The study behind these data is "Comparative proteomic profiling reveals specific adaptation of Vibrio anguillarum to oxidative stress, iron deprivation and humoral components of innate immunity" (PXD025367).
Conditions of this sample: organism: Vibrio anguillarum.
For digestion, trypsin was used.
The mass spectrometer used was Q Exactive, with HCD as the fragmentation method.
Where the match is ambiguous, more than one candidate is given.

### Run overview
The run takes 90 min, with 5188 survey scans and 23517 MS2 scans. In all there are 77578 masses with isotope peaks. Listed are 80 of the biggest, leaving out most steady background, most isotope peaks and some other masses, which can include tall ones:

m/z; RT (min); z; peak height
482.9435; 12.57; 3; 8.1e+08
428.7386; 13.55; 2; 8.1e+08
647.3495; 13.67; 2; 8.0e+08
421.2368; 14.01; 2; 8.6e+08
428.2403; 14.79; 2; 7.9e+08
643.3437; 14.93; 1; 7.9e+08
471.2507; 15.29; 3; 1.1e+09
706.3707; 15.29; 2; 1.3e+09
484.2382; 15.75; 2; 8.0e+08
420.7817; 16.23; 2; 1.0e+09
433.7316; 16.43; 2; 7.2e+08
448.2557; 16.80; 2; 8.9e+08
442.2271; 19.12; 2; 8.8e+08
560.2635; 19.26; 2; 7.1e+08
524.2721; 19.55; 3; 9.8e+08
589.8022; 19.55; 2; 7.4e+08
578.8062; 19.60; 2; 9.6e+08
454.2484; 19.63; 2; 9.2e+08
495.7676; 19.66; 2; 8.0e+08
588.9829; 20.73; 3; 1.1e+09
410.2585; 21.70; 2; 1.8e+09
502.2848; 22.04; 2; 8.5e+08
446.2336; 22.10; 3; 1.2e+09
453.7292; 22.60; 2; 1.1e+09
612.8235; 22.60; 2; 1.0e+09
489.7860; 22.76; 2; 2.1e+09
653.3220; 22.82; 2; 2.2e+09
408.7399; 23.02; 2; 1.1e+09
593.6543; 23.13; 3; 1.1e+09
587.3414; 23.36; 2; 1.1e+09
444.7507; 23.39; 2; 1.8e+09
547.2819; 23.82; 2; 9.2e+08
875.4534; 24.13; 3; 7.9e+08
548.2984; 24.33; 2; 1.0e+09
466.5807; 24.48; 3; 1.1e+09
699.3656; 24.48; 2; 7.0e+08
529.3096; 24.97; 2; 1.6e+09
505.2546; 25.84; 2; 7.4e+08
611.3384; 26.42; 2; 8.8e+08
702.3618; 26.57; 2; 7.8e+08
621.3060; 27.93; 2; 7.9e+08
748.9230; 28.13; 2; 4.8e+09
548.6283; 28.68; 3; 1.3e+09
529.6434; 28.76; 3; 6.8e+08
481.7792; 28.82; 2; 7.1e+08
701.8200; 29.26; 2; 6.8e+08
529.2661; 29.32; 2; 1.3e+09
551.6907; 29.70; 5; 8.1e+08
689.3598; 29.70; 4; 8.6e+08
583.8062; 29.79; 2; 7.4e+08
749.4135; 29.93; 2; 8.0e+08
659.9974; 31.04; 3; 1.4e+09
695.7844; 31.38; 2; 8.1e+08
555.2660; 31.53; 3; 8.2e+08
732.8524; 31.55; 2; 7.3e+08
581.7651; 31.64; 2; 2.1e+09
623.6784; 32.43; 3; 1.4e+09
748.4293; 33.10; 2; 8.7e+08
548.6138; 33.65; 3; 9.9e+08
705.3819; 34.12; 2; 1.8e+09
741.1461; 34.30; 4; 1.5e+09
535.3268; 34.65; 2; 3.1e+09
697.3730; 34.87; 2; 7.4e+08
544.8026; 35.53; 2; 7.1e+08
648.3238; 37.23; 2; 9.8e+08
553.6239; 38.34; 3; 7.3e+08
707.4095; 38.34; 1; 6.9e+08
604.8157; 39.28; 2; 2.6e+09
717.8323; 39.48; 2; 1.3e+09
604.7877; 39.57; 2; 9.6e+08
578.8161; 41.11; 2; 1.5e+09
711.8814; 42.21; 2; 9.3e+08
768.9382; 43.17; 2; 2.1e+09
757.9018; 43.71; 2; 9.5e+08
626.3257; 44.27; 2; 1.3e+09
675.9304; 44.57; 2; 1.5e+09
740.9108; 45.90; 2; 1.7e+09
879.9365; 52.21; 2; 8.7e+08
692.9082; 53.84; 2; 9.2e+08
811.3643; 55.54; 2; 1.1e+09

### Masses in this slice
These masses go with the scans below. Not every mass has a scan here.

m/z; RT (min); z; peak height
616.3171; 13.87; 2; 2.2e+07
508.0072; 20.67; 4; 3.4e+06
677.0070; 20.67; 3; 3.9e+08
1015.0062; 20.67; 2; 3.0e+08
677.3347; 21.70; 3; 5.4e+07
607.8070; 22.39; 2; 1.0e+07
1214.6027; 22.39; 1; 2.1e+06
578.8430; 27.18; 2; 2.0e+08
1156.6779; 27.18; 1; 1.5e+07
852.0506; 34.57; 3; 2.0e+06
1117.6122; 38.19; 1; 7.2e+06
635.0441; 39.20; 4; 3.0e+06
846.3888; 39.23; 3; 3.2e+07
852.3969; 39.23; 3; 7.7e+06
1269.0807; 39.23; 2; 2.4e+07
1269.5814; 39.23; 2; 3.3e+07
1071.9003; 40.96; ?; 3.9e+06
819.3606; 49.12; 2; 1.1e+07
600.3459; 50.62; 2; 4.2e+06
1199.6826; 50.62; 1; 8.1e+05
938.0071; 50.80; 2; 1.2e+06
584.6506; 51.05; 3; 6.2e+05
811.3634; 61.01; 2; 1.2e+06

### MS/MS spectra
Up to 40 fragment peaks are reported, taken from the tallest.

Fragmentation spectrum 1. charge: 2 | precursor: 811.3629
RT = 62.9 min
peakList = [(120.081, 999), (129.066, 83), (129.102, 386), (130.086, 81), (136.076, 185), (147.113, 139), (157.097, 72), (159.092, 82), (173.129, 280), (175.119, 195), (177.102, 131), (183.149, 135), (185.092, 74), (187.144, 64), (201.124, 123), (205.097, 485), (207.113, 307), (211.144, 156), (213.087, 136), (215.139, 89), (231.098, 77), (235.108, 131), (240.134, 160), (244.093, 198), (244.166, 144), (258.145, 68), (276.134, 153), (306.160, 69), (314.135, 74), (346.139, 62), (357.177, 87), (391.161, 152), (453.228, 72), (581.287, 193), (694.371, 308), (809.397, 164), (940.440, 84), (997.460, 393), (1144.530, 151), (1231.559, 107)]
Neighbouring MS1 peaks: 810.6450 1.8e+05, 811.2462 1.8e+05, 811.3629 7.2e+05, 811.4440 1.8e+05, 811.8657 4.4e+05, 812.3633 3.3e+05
Sequence: FGADSFGMDLGAFMR
Posterior probability: 99%
Assignments: y1 175.119 | y2 306.160 | y3 453.228 | y5 581.287 | y6 694.371 | y7 809.397 | y8 940.440 | y9 997.460 | y10 1144.530 | y11 1231.559 | b2 205.097 | b3 276.134 | b4 391.161 | a2 177.102 | internal-GA 129.066 | internal-SF-28 207.113 | internal-SF 235.108 | internal-GAD 244.093 | internal-DLGA 357.177 | Imm-F 120.081

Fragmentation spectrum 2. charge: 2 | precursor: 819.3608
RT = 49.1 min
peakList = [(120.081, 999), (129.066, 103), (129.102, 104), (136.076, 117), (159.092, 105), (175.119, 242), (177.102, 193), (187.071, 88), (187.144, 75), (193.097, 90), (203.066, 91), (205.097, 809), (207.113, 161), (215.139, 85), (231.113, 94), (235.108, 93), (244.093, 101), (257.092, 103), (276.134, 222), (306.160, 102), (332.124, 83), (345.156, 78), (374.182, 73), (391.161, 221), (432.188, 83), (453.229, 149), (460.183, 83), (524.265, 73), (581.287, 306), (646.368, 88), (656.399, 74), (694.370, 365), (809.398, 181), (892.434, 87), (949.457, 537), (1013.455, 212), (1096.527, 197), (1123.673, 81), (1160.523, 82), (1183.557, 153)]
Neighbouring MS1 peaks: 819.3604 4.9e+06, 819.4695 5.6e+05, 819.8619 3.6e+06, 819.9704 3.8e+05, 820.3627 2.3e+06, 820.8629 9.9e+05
Relative to scan 1, this peptide measures about 16.00 Da heavier. The peaks in common include scan 1's b3, b4, y1, y2, y3, y5, y6 and y7. Shifted by that mass: that scan's y9 to 1013.455, y10 to 1160.523.
Sequence: FGADSFGM[Oxidation]DLGAFMR
Posterior probability: 99%
Assignments: y1 175.119 | y2 306.160 | y3 453.229 | y4 524.265 | y5 581.287 | y6 694.370 | y7 809.398 | y9 1013.455 | y10 1160.523 | b2 205.097 | b3 276.134 | b4 391.161 | y8-64 892.434 | y9-64 949.457 | y10-64 1096.527 | y11-64 1183.557 | b5-18 460.183 | a2 177.102 | internal-GA 129.066 | internal-AD 187.071 | internal-DS 203.066 | internal-SF-28 207.113 | internal-SF 235.108 | internal-GAD 244.093 | Imm-F 120.081

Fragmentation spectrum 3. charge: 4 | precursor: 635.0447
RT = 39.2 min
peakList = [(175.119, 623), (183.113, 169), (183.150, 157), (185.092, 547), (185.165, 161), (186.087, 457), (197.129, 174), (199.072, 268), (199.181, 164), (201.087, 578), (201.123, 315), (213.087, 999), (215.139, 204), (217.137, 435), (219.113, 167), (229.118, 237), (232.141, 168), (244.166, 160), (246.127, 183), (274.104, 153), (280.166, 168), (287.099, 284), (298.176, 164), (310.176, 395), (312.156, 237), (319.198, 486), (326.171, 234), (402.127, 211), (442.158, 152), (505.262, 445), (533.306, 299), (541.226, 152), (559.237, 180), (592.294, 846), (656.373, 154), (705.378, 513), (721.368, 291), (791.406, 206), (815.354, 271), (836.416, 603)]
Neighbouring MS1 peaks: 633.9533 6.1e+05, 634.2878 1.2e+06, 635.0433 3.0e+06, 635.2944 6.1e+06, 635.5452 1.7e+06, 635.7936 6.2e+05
Sequence: AEGSDVANAVLDGNDC[Carbamidomethyl]IMLSGETAK
Posterior probability: 90%
Assignments: y3 319.198 | y5 505.262 | y6 592.294 | y7 705.378 | y8 836.416 | b2 201.087 | b6 559.237 | b9 815.354 | y2-17 201.123 | b5-18 442.158 | b6-18 541.226 | internal-EGS 274.104 | internal-DGN 287.099 | internal-DGND 402.127

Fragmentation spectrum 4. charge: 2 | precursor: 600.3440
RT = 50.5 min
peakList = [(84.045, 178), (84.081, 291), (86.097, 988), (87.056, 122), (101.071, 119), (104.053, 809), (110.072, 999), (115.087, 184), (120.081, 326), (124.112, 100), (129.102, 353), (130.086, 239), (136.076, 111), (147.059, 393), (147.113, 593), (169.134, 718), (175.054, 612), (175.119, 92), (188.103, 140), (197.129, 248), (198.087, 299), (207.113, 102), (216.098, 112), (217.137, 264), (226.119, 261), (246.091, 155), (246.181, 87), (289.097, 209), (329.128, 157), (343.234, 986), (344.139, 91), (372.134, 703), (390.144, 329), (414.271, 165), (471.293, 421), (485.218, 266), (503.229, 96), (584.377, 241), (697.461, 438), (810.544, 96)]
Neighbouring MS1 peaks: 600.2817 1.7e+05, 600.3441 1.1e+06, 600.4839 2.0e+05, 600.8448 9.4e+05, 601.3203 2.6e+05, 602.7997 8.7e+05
Sequence: [Carbamyl]-MNTILLGAPVK
Posterior probability: 90%
Assignments: y1 147.113 | y2 246.181 | y3 343.234 | y4 414.271 | y5 471.293 | y6 584.377 | y7 697.461 | y8 810.544 | b1 175.054 | b2 289.097 | b3 390.144 | b4 503.229 | y1-18 129.102 | y1-17 130.086 | b3-18 372.134 | b4-18 485.218 | a1 147.059 | internal-PV-28 169.134 | internal-NT-28 188.103 | internal-PV 197.129 | internal-NT-18 198.087 | internal-NT 216.098 | internal-GAP 226.119 | Imm-K-17 84.081 | Imm-L/I 86.097 | Imm-N 87.056 | Imm-M 104.053

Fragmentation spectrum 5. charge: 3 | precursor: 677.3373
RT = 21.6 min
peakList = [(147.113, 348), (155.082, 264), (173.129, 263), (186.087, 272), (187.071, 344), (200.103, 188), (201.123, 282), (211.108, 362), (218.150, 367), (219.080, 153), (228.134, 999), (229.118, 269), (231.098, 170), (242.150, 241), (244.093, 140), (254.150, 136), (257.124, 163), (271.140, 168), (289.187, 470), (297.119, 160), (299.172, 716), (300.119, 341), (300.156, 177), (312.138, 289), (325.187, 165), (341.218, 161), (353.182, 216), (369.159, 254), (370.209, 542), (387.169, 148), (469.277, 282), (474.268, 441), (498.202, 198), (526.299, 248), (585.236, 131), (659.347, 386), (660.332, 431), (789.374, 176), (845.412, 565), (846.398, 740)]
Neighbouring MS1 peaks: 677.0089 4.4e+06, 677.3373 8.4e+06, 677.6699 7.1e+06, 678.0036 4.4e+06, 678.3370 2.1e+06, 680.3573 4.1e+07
Sequence: VQAAVGPMTESLGEGQ[Deamidated]GQAAK
Posterior probability: 80%
Other possibilities: VQAAVGPMTESLGEGQGQAAK selected as M+1 [10%]
Either deamidation, or the instrument picked a heavier isotope.
Assignments for the first candidate: y1 147.113 | y2 218.150 | y3 289.187 | y5 474.268 | y7 660.332 | y8 789.374 | y9 846.398 | b2 228.134 | b3 299.172 | b4 370.209 | b5 469.277 | b6 526.299 | y2-17 201.123 | b2-17 211.108 | b4-17 353.182 | internal-GP 155.082 | internal-GQ 186.087 | internal-GE 187.071 | internal-QA 200.103 | internal-TE 231.098 | internal-AAV 242.150 | internal-GEG 244.093 | internal-VGP 254.150 | internal-GQA 257.124 | internal-QAA 271.140 | internal-LGE 300.156 | internal-AVGP 325.187 | internal-GPMT 387.169

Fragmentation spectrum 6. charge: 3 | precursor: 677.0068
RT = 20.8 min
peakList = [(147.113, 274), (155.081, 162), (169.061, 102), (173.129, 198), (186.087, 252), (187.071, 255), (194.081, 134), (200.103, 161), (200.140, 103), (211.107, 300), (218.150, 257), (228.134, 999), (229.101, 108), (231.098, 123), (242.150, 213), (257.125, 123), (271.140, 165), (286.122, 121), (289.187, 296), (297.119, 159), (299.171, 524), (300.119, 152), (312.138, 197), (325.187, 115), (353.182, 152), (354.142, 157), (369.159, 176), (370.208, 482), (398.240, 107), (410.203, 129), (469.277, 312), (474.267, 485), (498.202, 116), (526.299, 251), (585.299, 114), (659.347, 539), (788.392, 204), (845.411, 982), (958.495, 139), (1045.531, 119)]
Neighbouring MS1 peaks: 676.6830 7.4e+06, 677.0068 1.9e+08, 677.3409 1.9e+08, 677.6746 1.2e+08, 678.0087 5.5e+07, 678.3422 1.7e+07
Sequence: VQAAVGPMTESLGEGQGQAAK
Posterior probability: 99%
Assignments: y1 147.113 | y2 218.150 | y3 289.187 | y5 474.267 | y7 659.347 | y8 788.392 | y9 845.411 | y10 958.495 | y11 1045.531 | b2 228.134 | b3 299.171 | b4 370.208 | b5 469.277 | b6 526.299 | y6-17 585.299 | b2-17 211.107 | b4-17 353.182 | a2 200.140 | internal-GP 155.081 | internal-GE-18 169.061 | internal-GQ 186.087 | internal-GE 187.071 | internal-QA 200.103 | internal-PM 229.101 | internal-TE 231.098 | internal-AAV 242.150 | internal-GQA 257.125 | internal-QAA 271.140 | internal-GPM 286.122 | internal-AVGP 325.187

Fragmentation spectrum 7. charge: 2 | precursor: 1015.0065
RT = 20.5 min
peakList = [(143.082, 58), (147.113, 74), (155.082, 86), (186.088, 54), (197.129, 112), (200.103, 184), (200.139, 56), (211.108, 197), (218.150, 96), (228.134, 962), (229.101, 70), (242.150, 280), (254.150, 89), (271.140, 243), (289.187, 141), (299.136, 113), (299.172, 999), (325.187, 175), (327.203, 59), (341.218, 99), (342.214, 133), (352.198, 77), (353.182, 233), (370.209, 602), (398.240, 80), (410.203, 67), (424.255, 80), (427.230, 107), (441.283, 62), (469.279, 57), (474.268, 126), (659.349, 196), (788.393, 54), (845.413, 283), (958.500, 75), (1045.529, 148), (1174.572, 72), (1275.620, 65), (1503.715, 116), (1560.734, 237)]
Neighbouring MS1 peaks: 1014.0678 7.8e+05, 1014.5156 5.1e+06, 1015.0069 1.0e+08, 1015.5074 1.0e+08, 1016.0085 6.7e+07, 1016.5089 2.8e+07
The same neutral mass as scan 6, at another charge and at about the same time. Recurring here: that scan's y2, y3, y5, y7, y8, y9, y10 and y11.
Sequence: VQAAVGPMTESLGEGQGQAAK
Posterior probability: 99%
Assignments: y1 147.113 | y2 218.150 | y3 289.187 | y5 474.268 | y7 659.349 | y8 788.393 | y9 845.413 | y10 958.500 | y11 1045.529 | y12 1174.572 | y13 1275.620 | y15 1503.715 | y16 1560.734 | b2 228.134 | b3 299.172 | b4 370.209 | b5 469.279 | b2-17 211.108 | b4-18 352.198 | b4-17 353.182 | a2 200.139 | a4 342.214 | a5 441.283 | internal-AA 143.082 | internal-GP 155.082 | internal-GQ 186.088 | internal-QA 200.103 | internal-PM 229.101 | internal-AAV 242.150 | internal-VGP 254.150 | internal-QAA 271.140 | internal-AVGP 325.187

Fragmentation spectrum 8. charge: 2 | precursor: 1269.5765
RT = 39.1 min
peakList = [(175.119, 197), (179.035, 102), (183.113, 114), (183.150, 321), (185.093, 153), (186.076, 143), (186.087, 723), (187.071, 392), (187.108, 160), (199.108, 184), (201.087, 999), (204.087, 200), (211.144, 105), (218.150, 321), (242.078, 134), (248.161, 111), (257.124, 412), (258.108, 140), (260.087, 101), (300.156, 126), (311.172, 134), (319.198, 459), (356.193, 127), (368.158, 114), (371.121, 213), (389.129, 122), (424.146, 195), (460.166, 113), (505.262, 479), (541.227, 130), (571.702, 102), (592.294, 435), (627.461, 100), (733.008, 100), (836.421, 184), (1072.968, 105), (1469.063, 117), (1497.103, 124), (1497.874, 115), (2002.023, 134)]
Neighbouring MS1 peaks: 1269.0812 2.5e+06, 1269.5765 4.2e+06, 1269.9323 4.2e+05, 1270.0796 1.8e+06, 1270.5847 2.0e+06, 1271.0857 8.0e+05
Sequence: AEGSDVAN[Deamidated]AVLDGNDC[Carbamidomethyl]IMLSGETAK
Posterior probability: 50%
Other possibilities: AEGSDVANAVLDGN[Deamidated]DC[Carbamidomethyl]IMLSGETAK [20%]; AEGSDVANAVLDGNDC[Carbamidomethyl]IMLSGETAK selected as M+1 [20%]
Either deamidation, or the instrument picked a heavier isotope.
Assignments for the first candidate: y2 218.150 | y3 319.198 | y5 505.262 | y6 592.294 | y8 836.421 | b2 201.087 | b3 258.108 | b5 460.166 | b6-18 541.227 | internal-GSD-18 242.078 | internal-GSD 260.087 | internal-EGSD 389.129

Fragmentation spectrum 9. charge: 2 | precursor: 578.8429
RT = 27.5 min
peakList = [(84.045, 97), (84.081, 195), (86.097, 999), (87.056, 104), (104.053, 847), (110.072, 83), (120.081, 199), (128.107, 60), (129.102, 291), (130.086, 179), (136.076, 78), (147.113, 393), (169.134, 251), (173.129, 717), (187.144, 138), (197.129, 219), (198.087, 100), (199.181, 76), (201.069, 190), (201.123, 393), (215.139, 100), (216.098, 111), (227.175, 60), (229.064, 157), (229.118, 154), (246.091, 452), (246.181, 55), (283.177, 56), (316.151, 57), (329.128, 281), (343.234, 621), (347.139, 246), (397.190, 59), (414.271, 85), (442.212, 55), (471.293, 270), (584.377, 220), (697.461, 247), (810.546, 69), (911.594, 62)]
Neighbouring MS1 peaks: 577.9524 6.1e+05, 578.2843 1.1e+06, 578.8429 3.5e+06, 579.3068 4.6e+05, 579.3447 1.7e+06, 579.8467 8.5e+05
Relative to scan 4, the neutral mass is about 43.00 Da lighter. Recurring here: that scan's y1, y2, y3, y4, y5, y6, y7 and y8. Moved by the same mass: scan 4's b2 to 246.091, b3 to 347.139.
Sequence: MNTILLGAPVK
Posterior probability: 99%
Assignments: y1 147.113 | y2 246.181 | y3 343.234 | y4 414.271 | y5 471.293 | y6 584.377 | y7 697.461 | y8 810.546 | y9 911.594 | b2 246.091 | b3 347.139 | y1-18 129.102 | y1-17 130.086 | b2-17 229.064 | b3-18 329.128 | b4-18 442.212 | internal-PV-28 169.134 | internal-TI-28 187.144 | internal-PV 197.129 | internal-NT-18 198.087 | internal-IL-28 199.181 | internal-TI 215.139 | internal-NT 216.098 | internal-IL 227.175 | Imm-K-17 84.081 | Imm-L/I 86.097 | Imm-N 87.056 | Imm-M 104.053

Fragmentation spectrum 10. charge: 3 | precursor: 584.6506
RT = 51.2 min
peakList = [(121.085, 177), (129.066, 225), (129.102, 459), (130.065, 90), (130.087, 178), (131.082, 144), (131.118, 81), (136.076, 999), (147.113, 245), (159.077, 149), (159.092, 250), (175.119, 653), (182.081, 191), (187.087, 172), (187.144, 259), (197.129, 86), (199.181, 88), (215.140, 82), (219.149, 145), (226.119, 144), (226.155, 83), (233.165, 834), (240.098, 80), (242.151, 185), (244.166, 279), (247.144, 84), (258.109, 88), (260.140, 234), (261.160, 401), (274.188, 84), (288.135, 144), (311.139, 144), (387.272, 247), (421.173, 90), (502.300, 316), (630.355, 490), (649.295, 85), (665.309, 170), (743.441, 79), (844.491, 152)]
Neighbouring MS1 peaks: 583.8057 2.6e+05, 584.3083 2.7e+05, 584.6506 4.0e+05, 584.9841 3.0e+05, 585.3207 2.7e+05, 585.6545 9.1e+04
Sequence: QEYFVVAATLQDIVR
Posterior probability: 99%
Assignments: y1 175.119 | y2 274.188 | y3 387.272 | y4 502.300 | y5 630.355 | y6 743.441 | y7 844.491 | b2 258.109 | b3 421.173 | b2-18 240.098 | b5-18 649.295 | internal-VAA 242.151 | Imm-Y 136.076

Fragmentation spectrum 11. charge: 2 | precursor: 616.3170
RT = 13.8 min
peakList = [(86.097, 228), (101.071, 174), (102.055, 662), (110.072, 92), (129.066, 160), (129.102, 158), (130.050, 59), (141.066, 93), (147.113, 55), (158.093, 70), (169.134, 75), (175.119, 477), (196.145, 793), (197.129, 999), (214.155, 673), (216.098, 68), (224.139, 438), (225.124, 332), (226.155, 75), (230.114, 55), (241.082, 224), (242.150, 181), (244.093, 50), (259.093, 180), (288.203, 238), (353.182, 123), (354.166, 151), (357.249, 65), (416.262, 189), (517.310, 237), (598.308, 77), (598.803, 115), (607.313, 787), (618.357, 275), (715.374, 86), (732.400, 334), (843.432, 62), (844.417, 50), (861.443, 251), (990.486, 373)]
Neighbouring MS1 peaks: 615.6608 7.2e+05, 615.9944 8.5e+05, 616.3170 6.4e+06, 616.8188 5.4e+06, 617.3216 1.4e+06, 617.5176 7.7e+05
Sequence: QLEENTTQLR
Posterior probability: 99%
Assignments: y1 175.119 | y2 288.203 | y3 416.262 | y4 517.310 | y5 618.357 | y6 732.400 | y7 861.443 | y8 990.486 | b2 242.150 | y1-17 158.093 | y6-17 715.374 | y7-18 843.432 | y7-17 844.417 | b2-18 224.139 | b2-17 225.124 | b3-18 353.182 | b3-17 354.166 | a1 101.071 | a2 214.155 | p-18^2+ 607.313 | internal-NT 216.098 | internal-TQ 230.114 | internal-EE-18 241.082 | internal-EN 244.093 | internal-EE 259.093 | Imm-L/I 86.097 | Imm-E 102.055

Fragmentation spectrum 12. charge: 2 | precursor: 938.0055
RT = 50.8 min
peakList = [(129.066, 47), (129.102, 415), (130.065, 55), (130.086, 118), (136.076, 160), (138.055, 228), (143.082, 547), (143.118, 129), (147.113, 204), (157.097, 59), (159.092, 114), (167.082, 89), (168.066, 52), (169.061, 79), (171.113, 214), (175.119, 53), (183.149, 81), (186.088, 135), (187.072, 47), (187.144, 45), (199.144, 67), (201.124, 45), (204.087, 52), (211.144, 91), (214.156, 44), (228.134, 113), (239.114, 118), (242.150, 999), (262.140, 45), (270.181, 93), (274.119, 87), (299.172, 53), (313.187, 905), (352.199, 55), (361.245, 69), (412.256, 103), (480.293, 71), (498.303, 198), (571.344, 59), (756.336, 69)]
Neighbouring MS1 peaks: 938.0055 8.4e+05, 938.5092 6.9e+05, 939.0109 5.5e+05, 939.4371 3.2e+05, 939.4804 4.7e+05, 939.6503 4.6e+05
Sequence: [Carbamyl]-VVAVQYDDFALIHTIK
Posterior probability: 40%
Assignments: y1 147.113 | y3 361.245 | y4 498.303 | b1 143.082 | b2 242.150 | b3 313.187 | b4 412.256 | y1-18 129.102 | y1-17 130.086 | y4-18 480.293 | a2 214.156 | internal-VA-28 143.118 | internal-VA 171.113 | internal-VQ 228.134 | internal-HT 239.114 | internal-VAV 270.181 | internal-AVQ 299.172 | internal-IHT 352.199 | Imm-Y 136.076

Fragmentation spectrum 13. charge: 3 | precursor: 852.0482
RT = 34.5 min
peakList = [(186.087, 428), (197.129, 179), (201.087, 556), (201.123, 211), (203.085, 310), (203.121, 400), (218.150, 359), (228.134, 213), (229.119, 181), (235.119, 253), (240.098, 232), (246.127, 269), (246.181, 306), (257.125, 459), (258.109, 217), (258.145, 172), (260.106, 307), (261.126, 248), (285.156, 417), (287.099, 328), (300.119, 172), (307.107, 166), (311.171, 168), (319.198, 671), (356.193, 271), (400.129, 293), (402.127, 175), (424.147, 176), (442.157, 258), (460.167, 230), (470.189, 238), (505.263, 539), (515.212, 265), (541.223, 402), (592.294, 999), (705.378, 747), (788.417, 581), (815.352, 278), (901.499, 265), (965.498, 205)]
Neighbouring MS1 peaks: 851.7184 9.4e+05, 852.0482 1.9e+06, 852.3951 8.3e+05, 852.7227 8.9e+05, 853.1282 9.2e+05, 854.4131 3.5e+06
Relative to scan 3, this peptide measures about 16.97 Da heavier. The peaks in common include scan 3's b2, b9, y3, y5, y6 and y7.
Sequence: AEGSDVANAVLDGN[Deamidated]DC[Carbamidomethyl]IM[Oxidation]LSGETAK
Posterior probability: 85%
Assignments: y2 218.150 | y3 319.198 | y5 505.263 | y6 592.294 | y7 705.378 | y9 965.498 | b2 201.087 | b3 258.109 | b5 460.167 | b9 815.352 | y2-17 201.123 | y8-64 788.417 | y9-64 901.499 | b3-18 240.098 | b5-18 442.157 | b6-18 541.223 | internal-AN 186.087 | internal-LD 229.119 | internal-ANA 257.125 | internal-LSG 258.145 | internal-IM[Oxidation] 261.126 | internal-VAN 285.156 | internal-VANA 356.193

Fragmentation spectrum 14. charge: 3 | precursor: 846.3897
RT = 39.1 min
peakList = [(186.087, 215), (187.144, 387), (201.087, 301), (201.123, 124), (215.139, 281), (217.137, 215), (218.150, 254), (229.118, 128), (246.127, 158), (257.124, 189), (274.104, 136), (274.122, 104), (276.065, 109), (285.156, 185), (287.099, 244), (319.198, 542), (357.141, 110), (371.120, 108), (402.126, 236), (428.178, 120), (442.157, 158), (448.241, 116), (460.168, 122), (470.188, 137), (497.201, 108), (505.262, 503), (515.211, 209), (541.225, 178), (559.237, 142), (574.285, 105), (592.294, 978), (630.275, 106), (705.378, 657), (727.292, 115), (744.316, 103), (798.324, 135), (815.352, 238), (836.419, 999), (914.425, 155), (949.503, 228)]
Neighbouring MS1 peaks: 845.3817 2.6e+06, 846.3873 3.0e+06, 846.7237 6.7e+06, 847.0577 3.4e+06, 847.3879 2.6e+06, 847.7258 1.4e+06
Same neutral mass as scan 3, in a different charge state and at about the same time. Recurring here: that scan's b2, b6, b9, y3, y5, y6, y7 and y8.
Sequence: AEGSDVANAVLDGNDC[Carbamidomethyl]IMLSGETAK
Posterior probability: 99%
Assignments: y2 218.150 | y3 319.198 | y4 448.241 | y5 505.262 | y6 592.294 | y7 705.378 | y8 836.419 | y9 949.503 | b2 201.087 | b5 460.168 | b6 559.237 | b7 630.275 | b8 744.316 | b9 815.352 | b10 914.425 | y2-17 201.123 | y6-18 574.285 | b5-18 442.157 | b6-18 541.225 | b8-17 727.292 | b9-17 798.324 | internal-AN 186.087 | internal-LD 229.118 | internal-C[Carbamidomethyl]I-28 246.127 | internal-ANA 257.124 | internal-EGS 274.104 | internal-C[Carbamidomethyl]I 274.122 | internal-DC[Carbamidomethyl] 276.065 | internal-VAN 285.156 | internal-DGN 287.099 | internal-DGND 402.126

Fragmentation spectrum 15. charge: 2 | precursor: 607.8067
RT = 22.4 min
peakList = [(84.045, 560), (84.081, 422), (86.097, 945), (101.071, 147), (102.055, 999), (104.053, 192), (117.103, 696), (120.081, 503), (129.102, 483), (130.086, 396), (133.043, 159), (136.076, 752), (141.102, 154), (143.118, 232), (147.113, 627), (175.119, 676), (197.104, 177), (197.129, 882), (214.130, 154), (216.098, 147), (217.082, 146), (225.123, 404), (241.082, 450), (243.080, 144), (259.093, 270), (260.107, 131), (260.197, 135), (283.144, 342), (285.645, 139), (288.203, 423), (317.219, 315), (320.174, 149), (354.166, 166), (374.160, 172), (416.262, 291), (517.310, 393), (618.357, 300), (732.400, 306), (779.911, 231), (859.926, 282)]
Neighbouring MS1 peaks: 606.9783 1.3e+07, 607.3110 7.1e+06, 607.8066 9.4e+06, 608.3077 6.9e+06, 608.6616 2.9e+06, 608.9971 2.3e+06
Against scan 11, the neutral mass is about 17.02 Da lighter. The peaks in common include that scan's y1, y2, y3, y4, y5 and y6. Moved by the same mass: scan 11's b2 to 225.123.
Sequence: [Gln->pyro-Glu]-QLEENTTQLR
Posterior probability: 99%
Assignments: y1 175.119 | y2 288.203 | y3 416.262 | y4 517.310 | y5 618.357 | y6 732.400 | b2 225.123 | b3 354.166 | a1 84.045 | a2 197.129 | Imm-L/I 86.097 | Imm-Q 101.071 | Imm-E 102.055

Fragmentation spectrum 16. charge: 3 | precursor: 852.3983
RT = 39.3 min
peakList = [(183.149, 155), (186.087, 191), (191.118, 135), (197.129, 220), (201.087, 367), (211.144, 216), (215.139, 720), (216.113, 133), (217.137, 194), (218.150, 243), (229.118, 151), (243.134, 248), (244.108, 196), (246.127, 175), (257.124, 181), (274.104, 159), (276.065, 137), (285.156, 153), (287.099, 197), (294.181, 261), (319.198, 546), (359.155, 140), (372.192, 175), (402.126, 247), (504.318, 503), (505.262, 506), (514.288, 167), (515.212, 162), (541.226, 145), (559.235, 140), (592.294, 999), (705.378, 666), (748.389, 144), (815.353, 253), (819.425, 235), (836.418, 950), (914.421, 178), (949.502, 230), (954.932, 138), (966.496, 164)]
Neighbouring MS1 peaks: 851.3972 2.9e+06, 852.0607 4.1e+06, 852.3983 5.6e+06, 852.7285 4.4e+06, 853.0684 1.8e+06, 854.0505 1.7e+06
Sequence: AEGSDVANAVLDGNDC[Carbamidomethyl]IM[Oxidation]LSGETAK selected as M+2
Posterior probability: 85%
Assignments: y2 218.150 | y3 319.198 | y5 505.262 | y6 592.294 | y7 705.378 | b2 201.087 | b6 559.235 | b9 815.353 | b10 914.421 | y4-17^2+ 216.113 | b6-18 541.226 | internal-ANA 257.124 | internal-EGS 274.104 | internal-VAN 285.156 | internal-DGN 287.099 | internal-GSDV 359.155 | internal-DGND 402.126

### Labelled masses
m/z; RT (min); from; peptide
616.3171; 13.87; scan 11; QLEENTTQLR
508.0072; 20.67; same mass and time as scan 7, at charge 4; VQAAVGPMTESLGEGQGQAAK
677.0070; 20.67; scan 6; VQAAVGPMTESLGEGQGQAAK
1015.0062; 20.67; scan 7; VQAAVGPMTESLGEGQGQAAK
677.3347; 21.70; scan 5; VQAAVGPMTESLGEGQ[Deamidated]GQAAK (uncertain)
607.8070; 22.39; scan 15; [Gln->pyro-Glu]-QLEENTTQLR
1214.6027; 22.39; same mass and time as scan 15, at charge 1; [Gln->pyro-Glu]-QLEENTTQLR
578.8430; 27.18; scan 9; MNTILLGAPVK
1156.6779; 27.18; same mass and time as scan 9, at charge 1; MNTILLGAPVK
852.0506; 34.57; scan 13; AEGSDVANAVLDGN[Deamidated]DC[Carbamidomethyl]IM[Oxidation]LSGETAK
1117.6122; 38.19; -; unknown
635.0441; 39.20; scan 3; AEGSDVANAVLDGNDC[Carbamidomethyl]IMLSGETAK
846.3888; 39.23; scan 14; AEGSDVANAVLDGNDC[Carbamidomethyl]IMLSGETAK
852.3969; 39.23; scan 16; AEGSDVANAVLDGNDC[Carbamidomethyl]IM[Oxidation]LSGETAK selected as M+2
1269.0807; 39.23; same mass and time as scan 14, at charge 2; AEGSDVANAVLDGNDC[Carbamidomethyl]IMLSGETAK
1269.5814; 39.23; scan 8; AEGSDVAN[Deamidated]AVLDGNDC[Carbamidomethyl]IMLSGETAK (uncertain)
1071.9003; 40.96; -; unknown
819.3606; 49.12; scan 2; FGADSFGM[Oxidation]DLGAFMR
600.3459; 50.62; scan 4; [Carbamyl]-MNTILLGAPVK
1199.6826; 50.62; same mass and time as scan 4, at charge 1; [Carbamyl]-MNTILLGAPVK
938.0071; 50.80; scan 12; [Carbamyl]-VVAVQYDDFALIHTIK (only a guess)
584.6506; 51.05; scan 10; QEYFVVAATLQDIVR
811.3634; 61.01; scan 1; FGADSFGMDLGAFMR